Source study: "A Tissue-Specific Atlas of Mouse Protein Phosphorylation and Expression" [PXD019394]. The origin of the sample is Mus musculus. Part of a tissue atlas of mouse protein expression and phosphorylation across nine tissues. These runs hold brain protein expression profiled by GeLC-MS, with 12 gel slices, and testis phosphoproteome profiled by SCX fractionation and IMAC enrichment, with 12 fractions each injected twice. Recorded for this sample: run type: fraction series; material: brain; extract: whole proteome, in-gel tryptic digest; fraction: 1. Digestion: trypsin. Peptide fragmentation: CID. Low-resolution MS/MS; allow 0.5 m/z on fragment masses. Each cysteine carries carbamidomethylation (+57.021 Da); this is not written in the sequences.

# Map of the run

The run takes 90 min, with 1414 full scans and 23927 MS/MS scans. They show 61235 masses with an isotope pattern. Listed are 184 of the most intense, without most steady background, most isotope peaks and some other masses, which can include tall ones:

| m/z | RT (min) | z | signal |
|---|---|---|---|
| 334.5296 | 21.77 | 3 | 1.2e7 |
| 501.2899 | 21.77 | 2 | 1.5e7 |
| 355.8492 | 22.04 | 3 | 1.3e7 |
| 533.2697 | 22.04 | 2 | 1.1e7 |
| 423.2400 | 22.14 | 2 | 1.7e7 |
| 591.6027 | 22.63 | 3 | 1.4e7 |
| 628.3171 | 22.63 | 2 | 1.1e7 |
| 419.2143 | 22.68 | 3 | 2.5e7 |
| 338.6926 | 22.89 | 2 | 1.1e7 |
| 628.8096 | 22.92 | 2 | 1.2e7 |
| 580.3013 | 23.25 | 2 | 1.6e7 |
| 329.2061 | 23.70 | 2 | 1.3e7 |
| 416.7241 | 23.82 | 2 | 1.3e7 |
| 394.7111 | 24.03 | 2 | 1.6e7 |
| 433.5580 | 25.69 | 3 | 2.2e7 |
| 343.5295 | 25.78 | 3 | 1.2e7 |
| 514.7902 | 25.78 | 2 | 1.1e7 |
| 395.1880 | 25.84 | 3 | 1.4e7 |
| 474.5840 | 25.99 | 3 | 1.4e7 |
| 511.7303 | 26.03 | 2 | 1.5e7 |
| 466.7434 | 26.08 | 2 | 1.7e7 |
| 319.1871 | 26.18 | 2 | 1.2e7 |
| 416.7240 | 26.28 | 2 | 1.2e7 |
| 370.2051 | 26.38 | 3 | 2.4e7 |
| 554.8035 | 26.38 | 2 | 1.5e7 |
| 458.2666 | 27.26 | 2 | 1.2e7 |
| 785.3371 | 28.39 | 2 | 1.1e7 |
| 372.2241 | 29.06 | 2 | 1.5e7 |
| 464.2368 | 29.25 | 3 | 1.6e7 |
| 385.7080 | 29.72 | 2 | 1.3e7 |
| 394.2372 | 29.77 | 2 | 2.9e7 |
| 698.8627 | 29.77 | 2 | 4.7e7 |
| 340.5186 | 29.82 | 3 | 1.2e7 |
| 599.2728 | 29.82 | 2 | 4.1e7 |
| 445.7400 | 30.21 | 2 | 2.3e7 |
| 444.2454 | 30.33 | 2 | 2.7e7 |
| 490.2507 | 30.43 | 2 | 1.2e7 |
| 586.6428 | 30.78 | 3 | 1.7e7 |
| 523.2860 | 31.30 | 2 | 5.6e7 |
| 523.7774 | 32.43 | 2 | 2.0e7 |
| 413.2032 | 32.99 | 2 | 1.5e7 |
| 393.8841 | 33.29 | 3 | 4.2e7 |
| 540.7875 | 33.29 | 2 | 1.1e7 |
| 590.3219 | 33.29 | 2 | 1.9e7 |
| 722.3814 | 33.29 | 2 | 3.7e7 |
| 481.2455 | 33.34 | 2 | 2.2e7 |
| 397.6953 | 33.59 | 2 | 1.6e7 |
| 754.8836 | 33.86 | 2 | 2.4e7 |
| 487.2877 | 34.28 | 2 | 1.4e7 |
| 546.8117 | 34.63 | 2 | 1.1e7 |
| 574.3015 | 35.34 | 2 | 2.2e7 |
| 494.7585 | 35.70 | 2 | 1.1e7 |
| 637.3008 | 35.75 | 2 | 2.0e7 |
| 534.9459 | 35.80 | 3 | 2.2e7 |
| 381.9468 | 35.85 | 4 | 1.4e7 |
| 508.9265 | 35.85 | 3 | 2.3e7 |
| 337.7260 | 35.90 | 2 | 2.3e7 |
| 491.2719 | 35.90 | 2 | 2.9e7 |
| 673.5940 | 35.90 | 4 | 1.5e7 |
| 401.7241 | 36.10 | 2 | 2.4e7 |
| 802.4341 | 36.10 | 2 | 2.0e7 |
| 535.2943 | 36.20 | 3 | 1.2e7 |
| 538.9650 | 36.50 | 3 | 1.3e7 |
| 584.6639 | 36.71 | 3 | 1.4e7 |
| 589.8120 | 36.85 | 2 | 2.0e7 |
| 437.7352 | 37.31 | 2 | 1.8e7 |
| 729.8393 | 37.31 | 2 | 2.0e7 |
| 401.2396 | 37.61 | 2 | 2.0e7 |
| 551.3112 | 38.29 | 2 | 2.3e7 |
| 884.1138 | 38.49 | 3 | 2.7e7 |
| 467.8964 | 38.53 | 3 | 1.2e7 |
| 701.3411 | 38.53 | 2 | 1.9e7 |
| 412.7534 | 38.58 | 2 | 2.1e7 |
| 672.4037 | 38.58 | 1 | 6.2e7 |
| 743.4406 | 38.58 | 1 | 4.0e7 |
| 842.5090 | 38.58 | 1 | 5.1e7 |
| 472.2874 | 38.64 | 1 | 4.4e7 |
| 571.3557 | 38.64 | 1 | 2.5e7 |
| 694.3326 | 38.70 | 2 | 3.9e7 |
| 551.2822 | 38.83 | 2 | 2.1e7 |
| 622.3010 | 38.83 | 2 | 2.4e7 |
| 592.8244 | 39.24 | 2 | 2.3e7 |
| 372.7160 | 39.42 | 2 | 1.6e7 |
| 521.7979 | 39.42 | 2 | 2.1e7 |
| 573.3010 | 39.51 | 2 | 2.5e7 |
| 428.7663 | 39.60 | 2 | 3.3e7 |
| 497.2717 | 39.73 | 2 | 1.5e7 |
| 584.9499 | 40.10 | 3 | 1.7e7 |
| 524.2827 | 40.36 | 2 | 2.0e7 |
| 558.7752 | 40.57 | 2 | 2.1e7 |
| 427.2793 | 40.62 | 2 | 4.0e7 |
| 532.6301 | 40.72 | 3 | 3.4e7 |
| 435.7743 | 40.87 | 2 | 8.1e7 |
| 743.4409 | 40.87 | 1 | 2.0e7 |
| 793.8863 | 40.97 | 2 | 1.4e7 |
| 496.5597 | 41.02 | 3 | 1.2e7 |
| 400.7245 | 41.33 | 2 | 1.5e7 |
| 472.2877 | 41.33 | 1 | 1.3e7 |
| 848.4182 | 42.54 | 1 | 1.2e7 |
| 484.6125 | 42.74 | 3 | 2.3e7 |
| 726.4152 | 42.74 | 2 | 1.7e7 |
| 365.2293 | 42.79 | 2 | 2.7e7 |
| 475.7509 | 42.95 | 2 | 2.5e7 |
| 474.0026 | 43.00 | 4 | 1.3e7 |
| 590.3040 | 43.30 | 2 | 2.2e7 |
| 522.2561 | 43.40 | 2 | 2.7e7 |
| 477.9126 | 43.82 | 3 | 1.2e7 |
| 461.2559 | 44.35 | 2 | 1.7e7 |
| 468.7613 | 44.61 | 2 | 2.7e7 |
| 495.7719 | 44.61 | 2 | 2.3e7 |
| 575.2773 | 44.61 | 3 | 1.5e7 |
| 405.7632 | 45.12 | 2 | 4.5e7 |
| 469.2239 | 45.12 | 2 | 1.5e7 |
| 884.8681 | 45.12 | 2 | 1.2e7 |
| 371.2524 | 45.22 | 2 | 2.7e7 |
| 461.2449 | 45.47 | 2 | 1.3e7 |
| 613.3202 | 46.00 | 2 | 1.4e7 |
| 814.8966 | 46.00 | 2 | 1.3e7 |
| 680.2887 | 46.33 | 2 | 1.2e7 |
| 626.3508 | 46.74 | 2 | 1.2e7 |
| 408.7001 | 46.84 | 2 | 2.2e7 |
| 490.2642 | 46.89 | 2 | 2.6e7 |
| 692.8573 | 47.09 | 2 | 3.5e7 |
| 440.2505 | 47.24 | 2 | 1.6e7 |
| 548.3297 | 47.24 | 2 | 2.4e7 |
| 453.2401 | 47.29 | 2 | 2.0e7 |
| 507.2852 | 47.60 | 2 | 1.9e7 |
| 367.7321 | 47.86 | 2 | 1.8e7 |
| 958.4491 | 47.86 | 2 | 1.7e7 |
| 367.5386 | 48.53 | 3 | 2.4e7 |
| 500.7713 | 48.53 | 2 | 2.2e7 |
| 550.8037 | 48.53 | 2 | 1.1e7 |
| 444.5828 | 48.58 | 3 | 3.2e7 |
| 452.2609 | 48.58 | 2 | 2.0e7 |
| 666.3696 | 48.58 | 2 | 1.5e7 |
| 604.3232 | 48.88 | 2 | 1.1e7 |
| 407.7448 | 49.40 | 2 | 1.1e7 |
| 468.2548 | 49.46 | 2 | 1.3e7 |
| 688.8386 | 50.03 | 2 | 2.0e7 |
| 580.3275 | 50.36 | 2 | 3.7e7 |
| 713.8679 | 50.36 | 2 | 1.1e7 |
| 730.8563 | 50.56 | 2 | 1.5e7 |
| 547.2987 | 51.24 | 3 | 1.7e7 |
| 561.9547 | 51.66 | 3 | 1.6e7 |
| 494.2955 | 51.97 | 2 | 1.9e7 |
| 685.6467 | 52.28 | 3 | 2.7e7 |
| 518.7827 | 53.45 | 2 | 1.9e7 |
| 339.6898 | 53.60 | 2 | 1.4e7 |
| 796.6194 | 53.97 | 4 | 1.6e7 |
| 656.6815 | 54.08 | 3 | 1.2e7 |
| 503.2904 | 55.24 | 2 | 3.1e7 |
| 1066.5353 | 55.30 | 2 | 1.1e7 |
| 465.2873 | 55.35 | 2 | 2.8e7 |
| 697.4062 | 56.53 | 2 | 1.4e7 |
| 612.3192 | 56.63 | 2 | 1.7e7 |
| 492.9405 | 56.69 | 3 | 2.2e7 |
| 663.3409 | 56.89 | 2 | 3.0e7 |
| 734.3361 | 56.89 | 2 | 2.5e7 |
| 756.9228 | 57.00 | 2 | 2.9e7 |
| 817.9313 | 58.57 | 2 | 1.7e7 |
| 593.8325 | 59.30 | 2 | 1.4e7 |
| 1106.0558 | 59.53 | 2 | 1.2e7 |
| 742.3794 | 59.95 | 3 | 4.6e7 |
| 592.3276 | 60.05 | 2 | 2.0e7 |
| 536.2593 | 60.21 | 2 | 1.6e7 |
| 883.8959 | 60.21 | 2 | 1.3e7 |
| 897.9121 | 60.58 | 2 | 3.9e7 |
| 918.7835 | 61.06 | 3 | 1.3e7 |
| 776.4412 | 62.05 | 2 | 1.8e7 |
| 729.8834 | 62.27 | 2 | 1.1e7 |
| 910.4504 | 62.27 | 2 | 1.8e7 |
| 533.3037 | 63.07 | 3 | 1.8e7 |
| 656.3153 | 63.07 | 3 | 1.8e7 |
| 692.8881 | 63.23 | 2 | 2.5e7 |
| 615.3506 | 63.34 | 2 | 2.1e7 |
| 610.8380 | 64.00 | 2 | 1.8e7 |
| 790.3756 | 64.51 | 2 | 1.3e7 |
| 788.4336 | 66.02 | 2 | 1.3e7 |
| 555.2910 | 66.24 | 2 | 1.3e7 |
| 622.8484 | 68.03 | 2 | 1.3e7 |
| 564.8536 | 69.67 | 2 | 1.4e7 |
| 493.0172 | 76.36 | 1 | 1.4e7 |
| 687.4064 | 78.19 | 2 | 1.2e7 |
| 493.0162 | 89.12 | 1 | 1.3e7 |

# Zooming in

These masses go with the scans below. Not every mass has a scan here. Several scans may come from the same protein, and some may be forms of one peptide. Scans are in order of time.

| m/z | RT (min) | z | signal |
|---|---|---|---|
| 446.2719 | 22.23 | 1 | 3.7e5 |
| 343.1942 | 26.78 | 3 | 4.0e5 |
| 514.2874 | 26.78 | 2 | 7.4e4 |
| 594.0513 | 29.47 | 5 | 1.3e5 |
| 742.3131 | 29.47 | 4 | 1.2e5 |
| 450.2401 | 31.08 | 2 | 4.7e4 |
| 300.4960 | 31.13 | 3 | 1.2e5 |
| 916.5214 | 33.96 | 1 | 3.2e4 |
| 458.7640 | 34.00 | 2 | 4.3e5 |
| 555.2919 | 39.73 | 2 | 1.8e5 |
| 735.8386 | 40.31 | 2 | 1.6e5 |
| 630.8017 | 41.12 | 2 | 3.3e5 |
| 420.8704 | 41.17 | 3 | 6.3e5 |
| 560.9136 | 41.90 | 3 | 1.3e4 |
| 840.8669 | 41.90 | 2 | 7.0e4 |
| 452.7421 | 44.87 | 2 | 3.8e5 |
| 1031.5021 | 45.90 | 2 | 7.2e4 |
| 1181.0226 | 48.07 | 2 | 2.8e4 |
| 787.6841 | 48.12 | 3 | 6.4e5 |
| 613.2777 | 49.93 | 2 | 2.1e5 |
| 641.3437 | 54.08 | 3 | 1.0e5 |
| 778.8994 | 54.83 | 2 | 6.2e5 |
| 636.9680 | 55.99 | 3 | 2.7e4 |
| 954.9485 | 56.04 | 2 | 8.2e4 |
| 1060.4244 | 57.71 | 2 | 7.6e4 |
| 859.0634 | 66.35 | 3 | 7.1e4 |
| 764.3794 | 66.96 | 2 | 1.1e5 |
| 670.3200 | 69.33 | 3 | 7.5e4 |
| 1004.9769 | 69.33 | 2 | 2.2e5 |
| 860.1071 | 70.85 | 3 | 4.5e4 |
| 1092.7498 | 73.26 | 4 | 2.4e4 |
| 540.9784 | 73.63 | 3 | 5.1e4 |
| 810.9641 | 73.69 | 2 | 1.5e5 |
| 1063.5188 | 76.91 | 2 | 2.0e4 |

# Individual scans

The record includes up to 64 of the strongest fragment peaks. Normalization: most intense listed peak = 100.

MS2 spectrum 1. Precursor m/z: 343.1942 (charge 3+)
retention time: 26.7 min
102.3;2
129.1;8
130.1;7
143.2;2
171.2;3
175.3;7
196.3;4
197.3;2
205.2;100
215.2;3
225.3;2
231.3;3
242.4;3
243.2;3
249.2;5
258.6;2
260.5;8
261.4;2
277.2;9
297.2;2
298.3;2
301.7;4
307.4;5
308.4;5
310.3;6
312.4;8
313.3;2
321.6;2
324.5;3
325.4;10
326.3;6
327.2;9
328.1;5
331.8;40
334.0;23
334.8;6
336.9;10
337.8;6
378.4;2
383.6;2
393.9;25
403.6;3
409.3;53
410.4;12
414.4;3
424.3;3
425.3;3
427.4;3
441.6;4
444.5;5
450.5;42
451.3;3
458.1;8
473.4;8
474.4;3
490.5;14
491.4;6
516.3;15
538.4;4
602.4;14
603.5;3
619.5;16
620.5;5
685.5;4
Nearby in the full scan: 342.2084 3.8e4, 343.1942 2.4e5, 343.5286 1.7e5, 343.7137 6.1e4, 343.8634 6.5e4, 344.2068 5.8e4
Ion assignments: y3++ = 205.2, y3 = 409.3, y7++ = 450.5, y6++ = 393.9, b5 = 619.5, b4 = 490.5, b5-NH3 = 602.4, y3 13C = 410.4, b3-H2O = 325.4, y2 = 312.4, y1 = 175.3, b4 13C = 491.4, b5 13C = 620.5, y5 = 685.5, y4 = 538.4, b2 = 242.4, b5-NH3 13C = 603.5, b7++ = 427.4, b2-NH3 = 225.3
Candidate sequences: {"KLTFEPHR": "secure"}
Source protein: HECT-type E3 ubiquitin transferase (Herc1, E9PZP8)

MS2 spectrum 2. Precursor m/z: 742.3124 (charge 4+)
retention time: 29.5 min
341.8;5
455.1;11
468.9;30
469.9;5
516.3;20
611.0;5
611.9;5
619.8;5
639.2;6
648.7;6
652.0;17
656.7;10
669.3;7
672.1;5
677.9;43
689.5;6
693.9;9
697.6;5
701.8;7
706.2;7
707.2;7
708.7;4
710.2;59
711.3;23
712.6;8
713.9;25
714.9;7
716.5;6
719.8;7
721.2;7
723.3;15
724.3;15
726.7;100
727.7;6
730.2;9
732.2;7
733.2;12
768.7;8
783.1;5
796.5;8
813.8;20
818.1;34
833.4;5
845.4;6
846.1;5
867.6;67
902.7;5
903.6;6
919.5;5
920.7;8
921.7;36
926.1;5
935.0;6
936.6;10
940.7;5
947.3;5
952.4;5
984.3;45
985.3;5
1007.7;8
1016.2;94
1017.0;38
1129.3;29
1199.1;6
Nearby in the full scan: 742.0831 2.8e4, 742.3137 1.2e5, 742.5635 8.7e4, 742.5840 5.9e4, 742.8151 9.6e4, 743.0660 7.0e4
Ion assignments: y17++ = 1016.2, b6 = 710.2, y17+++ = 677.9, b23+++ = 921.7, y21+++ = 818.1, b8++ = 468.9, y19++ = 1129.3, b6 13C = 711.3, b4 = 516.3, y11++ = 652.0, b8 = 936.6, b17+++ = 693.9, b13++ = 768.7, y14++ = 845.4, y12++ = 716.5
Candidate sequences: {"DREDGHPEPEDEEEEREHEVM(ox)TAGK": "secure"}
Source protein: HECT-type E3 ubiquitin transferase (Herc1, E9PZP8)

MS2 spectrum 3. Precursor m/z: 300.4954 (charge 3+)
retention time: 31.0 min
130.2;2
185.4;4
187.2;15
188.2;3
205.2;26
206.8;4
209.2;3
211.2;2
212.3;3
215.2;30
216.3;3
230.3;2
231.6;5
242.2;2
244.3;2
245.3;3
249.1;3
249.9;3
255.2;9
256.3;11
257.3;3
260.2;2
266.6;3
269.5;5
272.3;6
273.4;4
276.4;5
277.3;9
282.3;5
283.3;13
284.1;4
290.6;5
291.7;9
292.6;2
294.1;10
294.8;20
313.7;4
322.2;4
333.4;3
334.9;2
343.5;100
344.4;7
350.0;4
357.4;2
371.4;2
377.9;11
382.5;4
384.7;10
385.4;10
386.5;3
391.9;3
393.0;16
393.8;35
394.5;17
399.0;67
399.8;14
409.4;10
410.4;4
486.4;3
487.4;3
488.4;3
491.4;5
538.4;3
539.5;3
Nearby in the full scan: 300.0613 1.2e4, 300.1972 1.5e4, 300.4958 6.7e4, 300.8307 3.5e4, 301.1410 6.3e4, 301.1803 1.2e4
Compared with scan 1, the neutral mass is about 128.10 Da lighter. The peaks in common include that scan's y3, y3++, y4 and y6++. Shifted by that mass: that scan's b5 to 491.4 (b4 here).
Ion assignments: y5++ = 343.5, y6++ = 393.8, b2 = 215.2, y3++ = 205.2, a2 = 187.2, y3 = 409.4, b4 = 491.4, y3 13C = 410.4, y4 = 538.4
Candidate sequences: {"LTFEPHR": "probable"}
Source protein: HECT-type E3 ubiquitin transferase (Herc1, E9PZP8)

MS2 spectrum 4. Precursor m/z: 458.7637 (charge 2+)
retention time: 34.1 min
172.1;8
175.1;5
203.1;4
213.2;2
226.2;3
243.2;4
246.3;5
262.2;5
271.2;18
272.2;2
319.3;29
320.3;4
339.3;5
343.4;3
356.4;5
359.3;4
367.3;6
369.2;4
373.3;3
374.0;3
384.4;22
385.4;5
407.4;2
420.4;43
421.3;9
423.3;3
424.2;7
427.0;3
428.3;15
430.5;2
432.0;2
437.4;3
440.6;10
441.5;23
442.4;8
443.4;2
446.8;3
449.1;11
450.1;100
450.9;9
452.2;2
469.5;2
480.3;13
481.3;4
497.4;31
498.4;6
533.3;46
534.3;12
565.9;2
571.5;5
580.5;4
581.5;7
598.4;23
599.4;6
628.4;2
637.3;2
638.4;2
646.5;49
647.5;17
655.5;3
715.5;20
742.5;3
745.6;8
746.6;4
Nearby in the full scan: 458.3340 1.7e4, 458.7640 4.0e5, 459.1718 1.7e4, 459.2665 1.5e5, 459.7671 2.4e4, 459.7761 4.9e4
Ion assignments: precursor-H2O++ = 450.1, y6 = 646.5, y5 = 533.3, y4 = 420.4, b5 = 497.4, y3 = 319.3, b6 = 598.4, b4 = 384.4, b3 = 271.2, y6 13C = 647.5, b5-NH3 = 480.3, y5 13C = 534.3, y4 13C = 421.3, b2 = 172.1, y7 = 745.6, b6 13C = 599.4, b4-NH3 = 367.3, b5 13C = 498.4, y1 = 175.1, y2 = 262.2, b4 13C = 385.4, b5-NH3 13C = 481.3, a3 = 243.2, y7 13C = 746.6, b8 = 742.5, b7 = 655.5, b7-H2O = 637.3, y6-H2O = 628.4
Candidate sequences: {"GNVLLTGSR": "secure"}
Source protein: HECT-type E3 ubiquitin transferase (Herc1, E9PZP8)

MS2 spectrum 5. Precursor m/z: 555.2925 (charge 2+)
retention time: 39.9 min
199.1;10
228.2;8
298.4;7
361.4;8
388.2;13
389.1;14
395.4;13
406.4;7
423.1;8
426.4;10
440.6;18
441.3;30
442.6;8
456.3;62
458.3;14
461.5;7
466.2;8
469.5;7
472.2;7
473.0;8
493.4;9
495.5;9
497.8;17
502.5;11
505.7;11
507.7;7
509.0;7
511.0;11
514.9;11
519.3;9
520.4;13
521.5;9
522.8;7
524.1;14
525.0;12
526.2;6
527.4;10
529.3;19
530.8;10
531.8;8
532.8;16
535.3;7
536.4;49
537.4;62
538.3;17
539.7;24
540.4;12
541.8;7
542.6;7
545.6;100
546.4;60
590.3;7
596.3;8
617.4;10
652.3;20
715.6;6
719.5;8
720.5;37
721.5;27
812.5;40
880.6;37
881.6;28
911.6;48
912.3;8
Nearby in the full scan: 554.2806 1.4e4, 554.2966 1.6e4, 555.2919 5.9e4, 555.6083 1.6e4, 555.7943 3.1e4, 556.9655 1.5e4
Ion assignments: y8++ = 456.3, y8 = 911.6, y7 = 812.5, b4 = 458.3, y3 = 395.4, b2 = 199.1, y4 = 466.2, y5-H2O = 535.3, b3 = 298.4, b7 = 715.6
Candidate sequences: {"VVVCVSAGYR": "secure"}
Source protein: HECT-type E3 ubiquitin transferase (Herc1, E9PZP8)

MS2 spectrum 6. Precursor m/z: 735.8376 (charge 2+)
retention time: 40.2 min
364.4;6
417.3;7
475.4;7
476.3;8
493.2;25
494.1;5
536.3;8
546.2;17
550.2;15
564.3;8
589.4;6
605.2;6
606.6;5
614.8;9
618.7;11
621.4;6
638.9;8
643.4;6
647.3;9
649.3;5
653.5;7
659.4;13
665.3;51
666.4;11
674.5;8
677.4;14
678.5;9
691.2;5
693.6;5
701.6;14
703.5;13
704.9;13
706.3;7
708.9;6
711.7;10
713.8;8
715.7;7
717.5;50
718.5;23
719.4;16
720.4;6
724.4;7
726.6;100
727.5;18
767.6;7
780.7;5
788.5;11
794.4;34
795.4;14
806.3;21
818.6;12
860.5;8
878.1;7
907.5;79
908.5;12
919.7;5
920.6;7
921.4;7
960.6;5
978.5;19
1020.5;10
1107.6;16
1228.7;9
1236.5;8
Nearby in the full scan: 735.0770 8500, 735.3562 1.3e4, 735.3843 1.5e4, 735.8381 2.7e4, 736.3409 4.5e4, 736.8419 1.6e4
Ion assignments: precursor-H2O++ = 726.6, b6 = 665.3, b7-H2O = 794.4, b4 = 493.2, y6 = 806.3, y8 = 978.5, y9 = 1107.6, b5 = 550.2, b7-H2O 13C = 795.4, y5 = 659.4, b6 13C = 666.4, y6-H2O = 788.5, b6-H2O = 647.3, y7 = 921.4, b4-H2O = 475.4, b3 = 364.4, y8-H2O = 960.6, b4 13C = 494.1
Candidate sequences: {"TYVEGDM(ox)FLHSR": "favoured"}
Source protein: Transmembrane protein 117 (Tmem117, Q8BH18), if the peptide is right

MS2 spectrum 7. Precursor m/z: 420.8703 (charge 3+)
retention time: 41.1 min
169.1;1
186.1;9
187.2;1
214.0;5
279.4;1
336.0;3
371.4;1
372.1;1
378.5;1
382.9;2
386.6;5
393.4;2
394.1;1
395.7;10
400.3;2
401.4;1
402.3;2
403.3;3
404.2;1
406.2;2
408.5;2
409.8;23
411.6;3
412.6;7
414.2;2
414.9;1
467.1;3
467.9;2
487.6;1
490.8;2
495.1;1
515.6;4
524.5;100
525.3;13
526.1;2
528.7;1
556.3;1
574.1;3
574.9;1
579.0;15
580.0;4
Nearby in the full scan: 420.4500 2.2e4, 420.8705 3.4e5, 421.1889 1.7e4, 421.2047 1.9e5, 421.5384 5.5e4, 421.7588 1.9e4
Ion assignments: y9++ = 524.5, a2 = 186.1, b2 = 214.0, y6++ = 336.0
Candidate sequences: {"NVDFDLASSHR": "probable"}
Source protein: HECT-type E3 ubiquitin transferase (Herc1, E9PZP8)

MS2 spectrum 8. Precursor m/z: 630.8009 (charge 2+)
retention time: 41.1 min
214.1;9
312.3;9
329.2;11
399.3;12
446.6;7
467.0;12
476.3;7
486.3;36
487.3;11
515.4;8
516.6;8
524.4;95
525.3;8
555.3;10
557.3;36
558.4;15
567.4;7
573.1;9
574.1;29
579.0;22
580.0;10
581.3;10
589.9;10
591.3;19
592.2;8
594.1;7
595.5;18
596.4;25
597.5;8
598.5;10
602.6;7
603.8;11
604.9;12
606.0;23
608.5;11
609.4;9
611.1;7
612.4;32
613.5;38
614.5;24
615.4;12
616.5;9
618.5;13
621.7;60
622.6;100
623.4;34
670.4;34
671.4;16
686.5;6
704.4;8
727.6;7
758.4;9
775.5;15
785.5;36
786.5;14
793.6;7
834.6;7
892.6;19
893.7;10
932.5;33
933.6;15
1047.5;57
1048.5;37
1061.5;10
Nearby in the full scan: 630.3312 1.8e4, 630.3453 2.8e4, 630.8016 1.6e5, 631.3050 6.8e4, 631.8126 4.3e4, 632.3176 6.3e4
Ion assignments: y9++ = 524.4, precursor-H2O++ = 621.7, y9 = 1047.5, y9 13C = 1048.5, y5 = 557.3, y4 = 486.3, y7 = 785.5, y6 = 670.4, y8 = 932.5, b5 = 591.3, y6 13C = 671.4, b7 = 775.5, y5 13C = 558.4, y8 13C = 933.6, y7 13C = 786.5, y3 = 399.3, y8++ = 467.0, y4 13C = 487.3, b3 = 329.2, b2 = 214.1, b7-NH3 = 758.4, y2 = 312.3, b6 = 704.4, y9-H2O++ = 515.4, b5 13C = 592.2, a8 = 834.6, b4 = 476.3
Candidate sequences: {"NVDFDLASSHR": "secure"}
Source protein: HECT-type E3 ubiquitin transferase (Herc1, E9PZP8)

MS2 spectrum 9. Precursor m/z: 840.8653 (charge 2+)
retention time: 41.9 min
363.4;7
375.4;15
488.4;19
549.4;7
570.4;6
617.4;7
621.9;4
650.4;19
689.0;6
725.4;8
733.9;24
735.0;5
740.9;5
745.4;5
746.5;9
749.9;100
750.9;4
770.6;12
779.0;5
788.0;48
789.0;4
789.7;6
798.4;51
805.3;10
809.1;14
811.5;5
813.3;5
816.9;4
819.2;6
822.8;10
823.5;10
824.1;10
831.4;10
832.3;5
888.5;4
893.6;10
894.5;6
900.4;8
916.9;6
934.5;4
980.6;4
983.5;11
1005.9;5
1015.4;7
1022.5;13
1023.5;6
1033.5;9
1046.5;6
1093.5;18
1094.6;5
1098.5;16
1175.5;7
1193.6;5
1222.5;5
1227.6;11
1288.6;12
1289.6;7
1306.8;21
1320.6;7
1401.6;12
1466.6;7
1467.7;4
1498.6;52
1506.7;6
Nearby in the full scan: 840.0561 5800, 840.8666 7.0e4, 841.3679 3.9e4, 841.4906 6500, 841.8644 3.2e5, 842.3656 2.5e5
Ion assignments: y12++ = 733.9, b11 = 1306.8, y4 = 488.4, y9 = 1093.5, y3 = 375.4, y8 = 1022.5, b7-H2O = 770.6, b11-H2O = 1288.6, y7 = 893.6, y6 = 746.5, b10-H2O = 1175.5, y5 = 617.4, y12 = 1466.6, b11-H2O 13C = 1289.6, y7 13C = 894.5, b9-H2O = 1046.5, b13 = 1506.7, y8 13C = 1023.5, b5-H2O = 570.4, y10 = 1222.5, y9 13C = 1094.6, b10 = 1193.6, y12 13C = 1467.7
Candidate sequences: {"TIDEEAEM(ox)EELAER": "secure"}
Source protein: HECT-type E3 ubiquitin transferase (Herc1, E9PZP8)

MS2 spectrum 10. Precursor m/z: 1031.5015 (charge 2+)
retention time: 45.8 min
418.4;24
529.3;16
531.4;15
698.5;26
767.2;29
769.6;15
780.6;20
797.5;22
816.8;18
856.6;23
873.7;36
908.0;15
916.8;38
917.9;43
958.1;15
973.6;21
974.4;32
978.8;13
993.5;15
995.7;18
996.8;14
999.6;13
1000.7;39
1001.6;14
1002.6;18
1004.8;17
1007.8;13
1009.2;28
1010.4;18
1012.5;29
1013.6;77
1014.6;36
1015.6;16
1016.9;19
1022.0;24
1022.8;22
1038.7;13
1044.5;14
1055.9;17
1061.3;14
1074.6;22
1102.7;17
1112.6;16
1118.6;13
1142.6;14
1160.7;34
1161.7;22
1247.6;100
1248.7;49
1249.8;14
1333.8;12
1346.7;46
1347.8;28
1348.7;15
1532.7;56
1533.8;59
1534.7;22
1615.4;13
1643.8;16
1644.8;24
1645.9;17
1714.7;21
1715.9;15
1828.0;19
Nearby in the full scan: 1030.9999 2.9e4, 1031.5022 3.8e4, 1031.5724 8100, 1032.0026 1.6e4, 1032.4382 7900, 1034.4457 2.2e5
Ion assignments: y12 = 1247.6, y15 13C = 1533.8, y15 = 1532.7, y12 13C = 1248.7, y13 = 1346.7, y10 = 1000.7, y18++ = 916.8, y17++ = 873.7, y11 = 1160.7, y15++ = 767.2, y13 13C = 1347.8, b7-NH3 = 698.5, precursor-H2O++ = 1022.0, y4 = 418.4, y8 = 856.6, b8-NH3 = 797.5, y11 13C = 1161.7, y19++ = 973.6, b17 = 1714.7, b18 = 1828.0, y16++ = 816.8, b5 = 529.3, b16 = 1643.8, y5 = 531.4, y7 = 769.6, b19++ = 958.1, y11-H2O = 1142.6, y10 13C = 1001.6, b10-NH3 = 1044.5, b11 = 1118.6
Candidate sequences: {"DISNVGEVSCGSSHTIALSK selected as M+1": "secure"}
Source protein: HECT-type E3 ubiquitin transferase (Herc1, E9PZP8)

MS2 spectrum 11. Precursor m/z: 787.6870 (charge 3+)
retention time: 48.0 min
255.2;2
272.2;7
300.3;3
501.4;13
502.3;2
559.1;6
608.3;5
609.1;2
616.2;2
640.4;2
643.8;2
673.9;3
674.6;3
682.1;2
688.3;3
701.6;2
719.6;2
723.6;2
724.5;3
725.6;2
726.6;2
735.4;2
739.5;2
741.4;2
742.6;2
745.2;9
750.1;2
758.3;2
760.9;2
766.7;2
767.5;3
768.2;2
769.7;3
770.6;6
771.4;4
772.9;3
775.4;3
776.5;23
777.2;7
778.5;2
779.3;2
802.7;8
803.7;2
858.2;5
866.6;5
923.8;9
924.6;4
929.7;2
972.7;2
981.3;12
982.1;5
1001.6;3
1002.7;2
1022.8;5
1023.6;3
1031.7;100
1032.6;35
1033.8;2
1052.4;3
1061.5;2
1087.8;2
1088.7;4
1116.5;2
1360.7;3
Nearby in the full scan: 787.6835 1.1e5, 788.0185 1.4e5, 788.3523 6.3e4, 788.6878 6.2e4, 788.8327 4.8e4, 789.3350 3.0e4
Ion assignments: y18++ = 1031.7, y6 = 776.5, y8++ = 501.4, y17++ = 981.3, y13++ = 745.2, y16++ = 923.8, y14++ = 802.7, a2 = 272.2, y10++ = 608.3, y15++ = 866.6, b2 = 300.3, b12 = 1360.7, y8 = 1001.6, y9 = 1116.5
Candidate sequences: {"WITDNQDSADVDPQEHSFTR": "secure"}
Source protein: HECT-type E3 ubiquitin transferase (Herc1, E9PZP8)

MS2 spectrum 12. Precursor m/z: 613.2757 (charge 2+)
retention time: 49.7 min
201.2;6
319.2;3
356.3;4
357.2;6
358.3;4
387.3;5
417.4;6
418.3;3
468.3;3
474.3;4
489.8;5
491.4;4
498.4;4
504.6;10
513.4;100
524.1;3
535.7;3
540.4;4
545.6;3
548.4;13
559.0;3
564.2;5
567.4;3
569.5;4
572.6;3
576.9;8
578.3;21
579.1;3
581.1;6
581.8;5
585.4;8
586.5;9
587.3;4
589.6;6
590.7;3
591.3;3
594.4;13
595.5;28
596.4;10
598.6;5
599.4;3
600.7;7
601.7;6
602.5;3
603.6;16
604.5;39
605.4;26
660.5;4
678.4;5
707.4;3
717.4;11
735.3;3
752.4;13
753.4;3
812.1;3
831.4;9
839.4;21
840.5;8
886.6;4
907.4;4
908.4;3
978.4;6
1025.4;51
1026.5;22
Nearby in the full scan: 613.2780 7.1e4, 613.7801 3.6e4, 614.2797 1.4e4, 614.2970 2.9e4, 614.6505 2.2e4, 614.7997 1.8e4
Ion assignments: y10++ = 513.4, y10 = 1025.4, precursor-H2O++ = 604.5, y7 = 605.4, y10 13C = 1026.5, y9 = 839.4, y6 = 548.4, y8 = 752.4, b7-H2O = 717.4, y9 13C = 840.5, b2 = 201.2, b3 = 387.3, b6 = 678.4, y7-H2O = 587.3, y5 = 491.4, b6-H2O = 660.5, b9 = 907.4, y3 = 319.2, y8 13C = 753.4, a7 = 707.4
Candidate sequences: {"TVWSFGGGDN(deam)GK": "probable"}
Source protein: HECT-type E3 ubiquitin transferase (Herc1, E9PZP8)

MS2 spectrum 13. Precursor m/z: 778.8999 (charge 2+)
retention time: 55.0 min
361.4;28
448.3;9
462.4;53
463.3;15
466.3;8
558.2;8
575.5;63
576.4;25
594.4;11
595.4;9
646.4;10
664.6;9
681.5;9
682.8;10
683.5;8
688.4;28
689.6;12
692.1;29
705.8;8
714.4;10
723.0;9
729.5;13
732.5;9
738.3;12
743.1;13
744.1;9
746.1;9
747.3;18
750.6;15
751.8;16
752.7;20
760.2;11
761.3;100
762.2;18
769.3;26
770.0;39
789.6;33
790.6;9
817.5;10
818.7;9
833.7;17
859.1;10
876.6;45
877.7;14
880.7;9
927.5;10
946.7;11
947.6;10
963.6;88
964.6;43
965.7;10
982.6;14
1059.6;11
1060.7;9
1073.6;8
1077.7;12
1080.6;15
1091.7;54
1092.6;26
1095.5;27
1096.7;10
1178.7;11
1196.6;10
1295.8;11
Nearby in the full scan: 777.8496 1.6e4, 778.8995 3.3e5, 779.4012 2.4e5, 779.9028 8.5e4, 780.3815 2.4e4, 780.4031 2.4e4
Ion assignments: y9 = 963.6, y5 = 575.5, y10 = 1091.7, y4 = 462.4, y8 = 876.6, y9 13C = 964.6, precursor-H2O++ = 770.0, y7 = 789.6, y13++ = 692.1, y6 = 688.4, y3 = 361.4, b11 = 1095.5, y10 13C = 1092.6, y4 13C = 463.3, y8 13C = 877.7, b10 = 982.6, b11-H2O = 1077.7, y6 13C = 689.6, b12-H2O = 1178.7, y12 = 1295.8, b6 = 594.4, b11 13C = 1096.7, b12 = 1196.6, y7 13C = 790.6, b5-H2O = 448.3, y10-H2O = 1073.6, b5 = 466.3
Candidate sequences: {"SSSGFQSSTLLTSVR": "secure"}
Source protein: HECT-type E3 ubiquitin transferase (Herc1, E9PZP8)

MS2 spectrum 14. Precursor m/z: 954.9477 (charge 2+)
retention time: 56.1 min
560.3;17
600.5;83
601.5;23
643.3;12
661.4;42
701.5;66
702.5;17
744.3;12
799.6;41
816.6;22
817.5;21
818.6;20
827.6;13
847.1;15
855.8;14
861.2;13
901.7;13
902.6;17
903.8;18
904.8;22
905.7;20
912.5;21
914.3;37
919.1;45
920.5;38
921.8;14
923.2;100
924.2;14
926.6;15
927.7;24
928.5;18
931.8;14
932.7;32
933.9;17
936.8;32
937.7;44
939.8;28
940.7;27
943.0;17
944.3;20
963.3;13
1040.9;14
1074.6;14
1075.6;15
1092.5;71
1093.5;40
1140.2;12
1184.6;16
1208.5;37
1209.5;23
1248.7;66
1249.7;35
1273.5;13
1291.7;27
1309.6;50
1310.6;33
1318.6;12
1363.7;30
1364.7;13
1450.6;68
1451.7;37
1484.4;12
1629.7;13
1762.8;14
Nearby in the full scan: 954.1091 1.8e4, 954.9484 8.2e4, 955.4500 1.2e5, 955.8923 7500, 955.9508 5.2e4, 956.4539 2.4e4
Ion assignments: y5 = 600.5, y9 = 1092.5, y13 = 1450.6, y6 = 701.5, y11 = 1248.7, b12 = 1309.6, b6 = 661.4, y14++ = 799.6, b11 = 1208.5, y13 13C = 1451.7, y11 13C = 1249.7, b12 13C = 1310.6, y12 = 1363.7, b12-H2O = 1291.7, b11 13C = 1209.5, y5 13C = 601.5, y7 = 816.6, y16++ = 904.8, y6 13C = 702.5, b10-H2O or y9-NH3 = 1075.6, y9-H2O = 1074.6, b16 = 1762.8, y12 13C = 1364.7, y8 = 963.3, b15-H2O = 1629.7, b6-H2O = 643.3
Candidate sequences: {"TPLFSDGVEM(ox)DTPQLDK": "secure"}
Source protein: HECT-type E3 ubiquitin transferase (Herc1, E9PZP8)

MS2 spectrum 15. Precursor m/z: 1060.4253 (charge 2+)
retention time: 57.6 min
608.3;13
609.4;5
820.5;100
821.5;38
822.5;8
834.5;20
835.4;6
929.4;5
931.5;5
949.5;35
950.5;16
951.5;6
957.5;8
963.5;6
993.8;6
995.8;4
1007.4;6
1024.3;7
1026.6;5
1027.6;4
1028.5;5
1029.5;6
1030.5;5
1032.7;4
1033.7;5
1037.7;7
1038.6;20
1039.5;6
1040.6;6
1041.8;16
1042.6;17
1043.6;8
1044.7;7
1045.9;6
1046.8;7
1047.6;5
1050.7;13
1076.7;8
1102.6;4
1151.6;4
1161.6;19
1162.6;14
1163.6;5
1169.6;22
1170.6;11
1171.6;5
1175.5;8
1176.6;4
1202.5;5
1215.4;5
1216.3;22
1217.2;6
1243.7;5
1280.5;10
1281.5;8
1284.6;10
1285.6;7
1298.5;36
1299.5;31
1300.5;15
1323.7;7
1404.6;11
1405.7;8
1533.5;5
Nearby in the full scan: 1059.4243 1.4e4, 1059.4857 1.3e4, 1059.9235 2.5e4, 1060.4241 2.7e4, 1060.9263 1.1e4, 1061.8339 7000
Ion assignments: nothing assigned
Candidate sequences: unassigned

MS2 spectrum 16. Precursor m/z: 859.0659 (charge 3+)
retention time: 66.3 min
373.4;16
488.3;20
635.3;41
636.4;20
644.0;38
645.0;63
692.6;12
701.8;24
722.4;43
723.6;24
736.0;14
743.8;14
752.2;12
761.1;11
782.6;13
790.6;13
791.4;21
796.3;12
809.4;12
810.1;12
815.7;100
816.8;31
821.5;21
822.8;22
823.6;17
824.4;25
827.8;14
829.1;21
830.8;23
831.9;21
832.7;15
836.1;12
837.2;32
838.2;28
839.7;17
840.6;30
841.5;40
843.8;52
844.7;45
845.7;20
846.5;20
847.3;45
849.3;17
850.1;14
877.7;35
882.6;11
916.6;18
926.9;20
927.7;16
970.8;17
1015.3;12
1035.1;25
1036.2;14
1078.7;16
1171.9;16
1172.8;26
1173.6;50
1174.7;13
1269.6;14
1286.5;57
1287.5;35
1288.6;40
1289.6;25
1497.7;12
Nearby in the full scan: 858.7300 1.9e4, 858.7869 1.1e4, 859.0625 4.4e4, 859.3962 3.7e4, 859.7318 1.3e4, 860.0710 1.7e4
Ion assignments: y11++ = 645.0, b11 = 1286.5, b10 or y10-H2O = 1173.6, y6 = 722.4, y5 = 635.3, y11 = 1288.6, b11++ = 644.0, b11 13C = 1287.5, b15++ = 877.7, y11 13C = 1289.6, b18-H2O++ = 1035.1, y6 13C = 723.6, y12++ = 701.8, y14++ = 822.8, y7 = 821.5, b16++ = 926.9, y4 = 488.3, y5 13C = 636.4, b17++ = 970.8, y3 = 373.4, y9 = 1078.7, b12++ or y12-H2O++ = 692.6
Candidate sequences: {"QGELEEEDENLPIQEVSFDPEK selected as M+1": "probable"}
Source protein: HECT-type E3 ubiquitin transferase (Herc1, E9PZP8)

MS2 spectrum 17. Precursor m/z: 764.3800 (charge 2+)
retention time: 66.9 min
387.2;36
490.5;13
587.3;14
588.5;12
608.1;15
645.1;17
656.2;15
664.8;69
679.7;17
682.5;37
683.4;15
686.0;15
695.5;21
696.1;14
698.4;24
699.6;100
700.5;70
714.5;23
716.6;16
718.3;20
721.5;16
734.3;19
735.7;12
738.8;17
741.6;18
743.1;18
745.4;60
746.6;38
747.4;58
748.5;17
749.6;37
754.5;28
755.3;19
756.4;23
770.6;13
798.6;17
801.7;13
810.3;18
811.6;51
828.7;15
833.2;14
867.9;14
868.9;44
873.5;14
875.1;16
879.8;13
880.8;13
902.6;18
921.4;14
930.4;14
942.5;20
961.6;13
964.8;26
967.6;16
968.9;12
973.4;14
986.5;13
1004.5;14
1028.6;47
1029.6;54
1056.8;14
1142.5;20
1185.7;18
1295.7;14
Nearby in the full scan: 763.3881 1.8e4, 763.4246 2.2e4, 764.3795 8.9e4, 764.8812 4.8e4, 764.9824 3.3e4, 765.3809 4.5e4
Ion assignments: y11++ = 664.8, y9 = 1028.6, y6 = 682.5, b3 = 387.2, b6 = 718.3, y7 = 810.3, y6 13C = 683.4, b5 = 587.3, b8 = 961.6
Candidate sequences: {"SLWISMQDYAVSK": "secure"}
Source protein: HECT-type E3 ubiquitin transferase (Herc1, E9PZP8)

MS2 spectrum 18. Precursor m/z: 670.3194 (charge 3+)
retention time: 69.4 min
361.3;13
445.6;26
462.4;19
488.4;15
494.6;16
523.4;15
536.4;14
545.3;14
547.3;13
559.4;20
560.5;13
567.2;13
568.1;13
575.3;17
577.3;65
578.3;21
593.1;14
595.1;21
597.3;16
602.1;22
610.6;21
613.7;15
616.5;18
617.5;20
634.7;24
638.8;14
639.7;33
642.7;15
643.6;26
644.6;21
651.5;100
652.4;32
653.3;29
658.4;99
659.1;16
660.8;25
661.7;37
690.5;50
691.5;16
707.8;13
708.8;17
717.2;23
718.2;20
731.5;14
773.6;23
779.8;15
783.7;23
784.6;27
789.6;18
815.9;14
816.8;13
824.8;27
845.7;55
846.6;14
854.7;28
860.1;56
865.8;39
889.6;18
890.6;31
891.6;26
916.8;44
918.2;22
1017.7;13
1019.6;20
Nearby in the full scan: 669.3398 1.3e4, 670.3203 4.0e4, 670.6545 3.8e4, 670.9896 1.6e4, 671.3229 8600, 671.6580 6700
Ion assignments: b12-H2O++ = 651.5, y5 = 577.3, y6 = 690.5, b16-H2O++ = 865.8, y8 = 890.6, y16++ = 854.7, b17++ = 918.2, y5 13C = 578.3, y9 = 1019.6, y4 = 462.4, b7 = 789.6, b5 = 575.3, y6 13C = 691.5, y3 = 361.3
Candidate sequences: {"DWDSATLSNESLLDTVSR": "secure"}
Source protein: HECT-type E3 ubiquitin transferase (Herc1, E9PZP8)

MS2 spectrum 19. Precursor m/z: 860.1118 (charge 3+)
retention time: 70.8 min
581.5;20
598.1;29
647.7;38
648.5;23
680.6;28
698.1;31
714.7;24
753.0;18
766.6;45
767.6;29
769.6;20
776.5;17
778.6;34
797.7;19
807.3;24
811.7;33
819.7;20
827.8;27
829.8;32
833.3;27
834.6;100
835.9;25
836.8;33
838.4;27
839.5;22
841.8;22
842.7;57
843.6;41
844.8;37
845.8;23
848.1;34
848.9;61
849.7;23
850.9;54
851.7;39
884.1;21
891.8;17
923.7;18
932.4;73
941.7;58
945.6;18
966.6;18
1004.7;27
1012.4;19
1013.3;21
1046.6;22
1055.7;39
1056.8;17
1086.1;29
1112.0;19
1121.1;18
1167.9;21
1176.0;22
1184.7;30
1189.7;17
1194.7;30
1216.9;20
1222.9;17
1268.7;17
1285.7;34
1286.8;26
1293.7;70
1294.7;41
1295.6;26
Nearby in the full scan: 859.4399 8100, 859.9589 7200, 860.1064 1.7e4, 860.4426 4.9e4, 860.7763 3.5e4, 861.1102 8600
Ion assignments: y17++ = 932.4, b11 = 1293.7, y9 = 941.7, b11 13C = 1294.7, y10 = 1055.7, b11++ = 647.7, y12 = 1285.7, b22+++ = 811.7, b12++ = 698.1, b10 = 1194.7, y11 = 1184.7, b10++ = 598.1, y6 = 680.6, y12 13C = 1286.8, y15++ = 807.3, b14++ = 819.7, y5 = 581.5, b22++ = 1216.9, b8 = 966.6, y20++ = 1121.1, y10 13C = 1056.8, y12-NH3 = 1268.7
Candidate sequences: {"(pyro)-QLLAFCHINNVTENSSSVALLHK": "probable"}
Source protein: HECT-type E3 ubiquitin transferase (Herc1, E9PZP8)

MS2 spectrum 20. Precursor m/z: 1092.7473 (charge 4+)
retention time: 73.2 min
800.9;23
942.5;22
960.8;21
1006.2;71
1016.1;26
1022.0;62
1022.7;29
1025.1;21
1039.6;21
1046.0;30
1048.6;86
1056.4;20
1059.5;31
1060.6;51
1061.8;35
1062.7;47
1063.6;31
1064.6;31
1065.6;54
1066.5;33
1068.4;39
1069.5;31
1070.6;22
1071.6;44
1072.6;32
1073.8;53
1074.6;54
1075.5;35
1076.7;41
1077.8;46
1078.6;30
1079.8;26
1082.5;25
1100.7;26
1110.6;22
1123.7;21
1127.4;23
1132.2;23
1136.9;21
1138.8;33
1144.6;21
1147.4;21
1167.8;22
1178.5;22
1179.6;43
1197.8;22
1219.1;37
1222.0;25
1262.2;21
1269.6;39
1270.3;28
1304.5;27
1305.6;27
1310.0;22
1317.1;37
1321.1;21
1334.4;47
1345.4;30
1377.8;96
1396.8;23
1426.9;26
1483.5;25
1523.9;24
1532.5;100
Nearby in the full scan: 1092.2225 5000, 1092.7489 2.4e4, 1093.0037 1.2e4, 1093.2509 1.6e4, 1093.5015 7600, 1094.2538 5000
Ion assignments: y27++ = 1532.5, y24++ = 1377.8, y27+++ = 1022.0, y23++ = 1334.4, y22++ = 1269.6, y21++ = 1219.1, b20++ = 1046.0, b13 13C = 1305.6, b13 = 1304.5, y15++ = 800.9, b21++ = 1110.6, y18++ = 1025.1
Candidate sequences: {"TCASPDSIQTGDAPIVSETCEVYVWGSNSSHQLVEGTQEK selected as M+1": "probable"}
Source protein: HECT-type E3 ubiquitin transferase (Herc1, E9PZP8)

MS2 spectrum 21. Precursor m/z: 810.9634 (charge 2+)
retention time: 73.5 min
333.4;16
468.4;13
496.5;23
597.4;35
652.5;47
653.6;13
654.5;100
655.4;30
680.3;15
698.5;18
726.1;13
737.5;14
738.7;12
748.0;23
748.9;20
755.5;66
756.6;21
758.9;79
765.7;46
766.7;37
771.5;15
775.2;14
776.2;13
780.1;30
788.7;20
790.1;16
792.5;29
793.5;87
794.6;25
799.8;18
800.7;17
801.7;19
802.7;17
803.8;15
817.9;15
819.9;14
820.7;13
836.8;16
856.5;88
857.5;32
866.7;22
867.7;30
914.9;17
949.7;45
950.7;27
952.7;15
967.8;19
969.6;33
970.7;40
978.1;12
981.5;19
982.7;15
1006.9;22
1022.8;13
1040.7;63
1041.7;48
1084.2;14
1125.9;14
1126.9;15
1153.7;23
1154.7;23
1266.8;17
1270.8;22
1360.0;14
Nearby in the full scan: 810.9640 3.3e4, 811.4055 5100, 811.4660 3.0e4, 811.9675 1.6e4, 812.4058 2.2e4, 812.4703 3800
Ion assignments: y6 = 654.5, y8 = 856.5, y7 = 755.5, y10 = 1040.7, y10 13C = 1041.7, b6 = 652.5, b7 = 765.7, b9-H2O = 949.7, y5 = 597.4, y9 = 969.6, y8 13C = 857.5, y6 13C = 655.4, y4 = 496.5, y11 = 1153.7, b12-H2O = 1270.8, b8 = 866.7, y7 13C = 756.6, b9 = 967.8, y12 = 1266.8, y3 = 333.4, b13 = 1360.0, y7-H2O = 737.5, b11 = 1125.9, b4 = 468.4, b6 13C = 653.6
Candidate sequences: {"LLQILAITTGTYADK": "secure"}
Source protein: HECT-type E3 ubiquitin transferase (Herc1, E9PZP8)

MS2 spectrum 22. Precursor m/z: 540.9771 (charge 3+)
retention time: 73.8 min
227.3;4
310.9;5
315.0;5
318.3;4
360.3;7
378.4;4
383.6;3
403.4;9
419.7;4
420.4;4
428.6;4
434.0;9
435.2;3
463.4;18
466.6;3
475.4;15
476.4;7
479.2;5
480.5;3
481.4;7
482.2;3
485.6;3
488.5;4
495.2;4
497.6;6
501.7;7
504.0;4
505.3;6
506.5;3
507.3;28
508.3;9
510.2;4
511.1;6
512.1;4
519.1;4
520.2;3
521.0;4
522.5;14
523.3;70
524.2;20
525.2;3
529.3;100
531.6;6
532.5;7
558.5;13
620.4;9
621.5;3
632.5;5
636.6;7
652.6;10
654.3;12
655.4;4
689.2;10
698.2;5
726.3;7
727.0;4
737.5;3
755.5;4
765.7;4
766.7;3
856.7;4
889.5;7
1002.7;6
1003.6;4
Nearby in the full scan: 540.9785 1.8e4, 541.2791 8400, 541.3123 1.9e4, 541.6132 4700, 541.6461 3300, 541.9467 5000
The same neutral mass as scan 21, at another charge and at about the same time. Shared peaks include scan 21's b6, b7 and y6.
Ion assignments: b9-H2O++ = 475.4, y6 = 654.3, b6 = 652.6, y13-H2O++ or y13-NH3++ = 689.2, b8++ = 434.0, y10++ = 521.0, y6 13C = 655.4, b2 = 227.3, b7 = 765.7, y7++ = 378.4
Candidate sequences: {"LLQILAITTGTYADK": "probable"}
Source protein: HECT-type E3 ubiquitin transferase (Herc1, E9PZP8)

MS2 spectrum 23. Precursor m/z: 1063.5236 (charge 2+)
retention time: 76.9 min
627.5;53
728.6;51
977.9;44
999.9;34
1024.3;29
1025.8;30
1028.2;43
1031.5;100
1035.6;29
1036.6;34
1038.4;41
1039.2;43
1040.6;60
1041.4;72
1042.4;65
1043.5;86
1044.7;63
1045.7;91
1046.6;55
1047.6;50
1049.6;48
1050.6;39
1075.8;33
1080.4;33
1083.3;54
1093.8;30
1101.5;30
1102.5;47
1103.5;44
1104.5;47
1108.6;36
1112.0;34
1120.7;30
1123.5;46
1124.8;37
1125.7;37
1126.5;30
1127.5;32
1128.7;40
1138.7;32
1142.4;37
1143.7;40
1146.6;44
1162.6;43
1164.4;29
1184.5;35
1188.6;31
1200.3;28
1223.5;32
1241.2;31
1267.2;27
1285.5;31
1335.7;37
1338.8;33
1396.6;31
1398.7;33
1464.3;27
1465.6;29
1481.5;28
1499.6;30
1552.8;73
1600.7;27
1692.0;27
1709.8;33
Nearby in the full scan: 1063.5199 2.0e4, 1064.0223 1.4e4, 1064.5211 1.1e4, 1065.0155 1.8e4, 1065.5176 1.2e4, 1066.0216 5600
Ion assignments: y9 = 1043.5, y13 = 1552.8, y9 13C = 1044.7, y6 = 627.5, y7 = 728.6, b14 = 1709.8, b11 = 1398.7, b12 = 1499.6, y12 = 1465.6, b14-H2O = 1692.0
Candidate sequences: {"LFSLLSDCM(ox)WETPIAQAK": "probable"}
Source protein: HECT-type E3 ubiquitin transferase (Herc1, E9PZP8)

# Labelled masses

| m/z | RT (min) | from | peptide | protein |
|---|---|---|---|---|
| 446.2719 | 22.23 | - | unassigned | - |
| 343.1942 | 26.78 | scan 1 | KLTFEPHR | Herc1 |
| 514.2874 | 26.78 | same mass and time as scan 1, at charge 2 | KLTFEPHR | Herc1 |
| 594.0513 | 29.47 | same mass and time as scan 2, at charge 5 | DREDGHPEPEDEEEEREHEVM(ox)TAGK | Herc1 |
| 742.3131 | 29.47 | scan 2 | DREDGHPEPEDEEEEREHEVM(ox)TAGK | Herc1 |
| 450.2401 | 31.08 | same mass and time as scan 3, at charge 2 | LTFEPHR | Herc1 |
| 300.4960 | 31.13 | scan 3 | LTFEPHR | Herc1 |
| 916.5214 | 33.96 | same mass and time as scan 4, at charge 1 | GNVLLTGSR | Herc1 |
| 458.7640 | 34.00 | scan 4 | GNVLLTGSR | Herc1 |
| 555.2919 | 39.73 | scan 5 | VVVCVSAGYR | Herc1 |
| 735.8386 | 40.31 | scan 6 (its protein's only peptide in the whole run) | TYVEGDM(ox)FLHSR (uncertain) | Tmem117, if the peptide is right (rests on one peptide) |
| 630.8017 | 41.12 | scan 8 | NVDFDLASSHR | Herc1 |
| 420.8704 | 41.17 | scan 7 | NVDFDLASSHR | Herc1 |
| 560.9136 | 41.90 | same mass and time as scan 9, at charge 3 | TIDEEAEM(ox)EELAER | Herc1 |
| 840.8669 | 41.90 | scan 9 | TIDEEAEM(ox)EELAER | Herc1 |
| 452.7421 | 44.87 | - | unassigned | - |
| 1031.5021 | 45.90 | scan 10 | DISNVGEVSCGSSHTIALSK selected as M+1 | Herc1 |
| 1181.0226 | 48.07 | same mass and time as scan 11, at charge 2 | WITDNQDSADVDPQEHSFTR | Herc1 |
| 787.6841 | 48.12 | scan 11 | WITDNQDSADVDPQEHSFTR | Herc1 |
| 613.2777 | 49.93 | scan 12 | TVWSFGGGDN(deam)GK | Herc1 |
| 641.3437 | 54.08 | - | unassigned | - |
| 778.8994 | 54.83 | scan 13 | SSSGFQSSTLLTSVR | Herc1 |
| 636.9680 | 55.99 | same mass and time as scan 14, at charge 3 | TPLFSDGVEM(ox)DTPQLDK | Herc1 |
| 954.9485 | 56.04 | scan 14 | TPLFSDGVEM(ox)DTPQLDK | Herc1 |
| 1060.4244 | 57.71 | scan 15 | unassigned | - |
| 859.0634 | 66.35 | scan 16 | QGELEEEDENLPIQEVSFDPEK selected as M+1 | Herc1 |
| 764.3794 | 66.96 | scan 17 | SLWISMQDYAVSK | Herc1 |
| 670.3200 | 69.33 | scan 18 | DWDSATLSNESLLDTVSR | Herc1 |
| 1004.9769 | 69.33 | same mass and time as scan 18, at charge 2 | DWDSATLSNESLLDTVSR | Herc1 |
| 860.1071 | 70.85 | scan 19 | (pyro)-QLLAFCHINNVTENSSSVALLHK | Herc1 |
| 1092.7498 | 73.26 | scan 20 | TCASPDSIQTGDAPIVSETCEVYVWGSNSSHQLVEGTQEK selected as M+1 | Herc1 |
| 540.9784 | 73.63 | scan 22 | LLQILAITTGTYADK | Herc1 |
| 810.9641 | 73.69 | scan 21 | LLQILAITTGTYADK | Herc1 |
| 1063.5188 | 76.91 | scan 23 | LFSLLSDCM(ox)WETPIAQAK | Herc1 |

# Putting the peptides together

- Scans 1, 2, 3, 4, 5, 7, 8, 9, 10, 11, 12, 13, 14, 16, 17, 18, 19, 20, 21, 22 and 23: 19 peptides of HECT-type E3 ubiquitin transferase (Herc1, E9PZP8). These scans cover residues 353-392, 448-455, 512-521, 559-578, 582-593, 995-1017, 1175-1191, 1235-1265, 1326-1384, 1533-1543, 1655-1678, 1818-1832, 1982-1999 and 2016-2037 of its 4859 residues.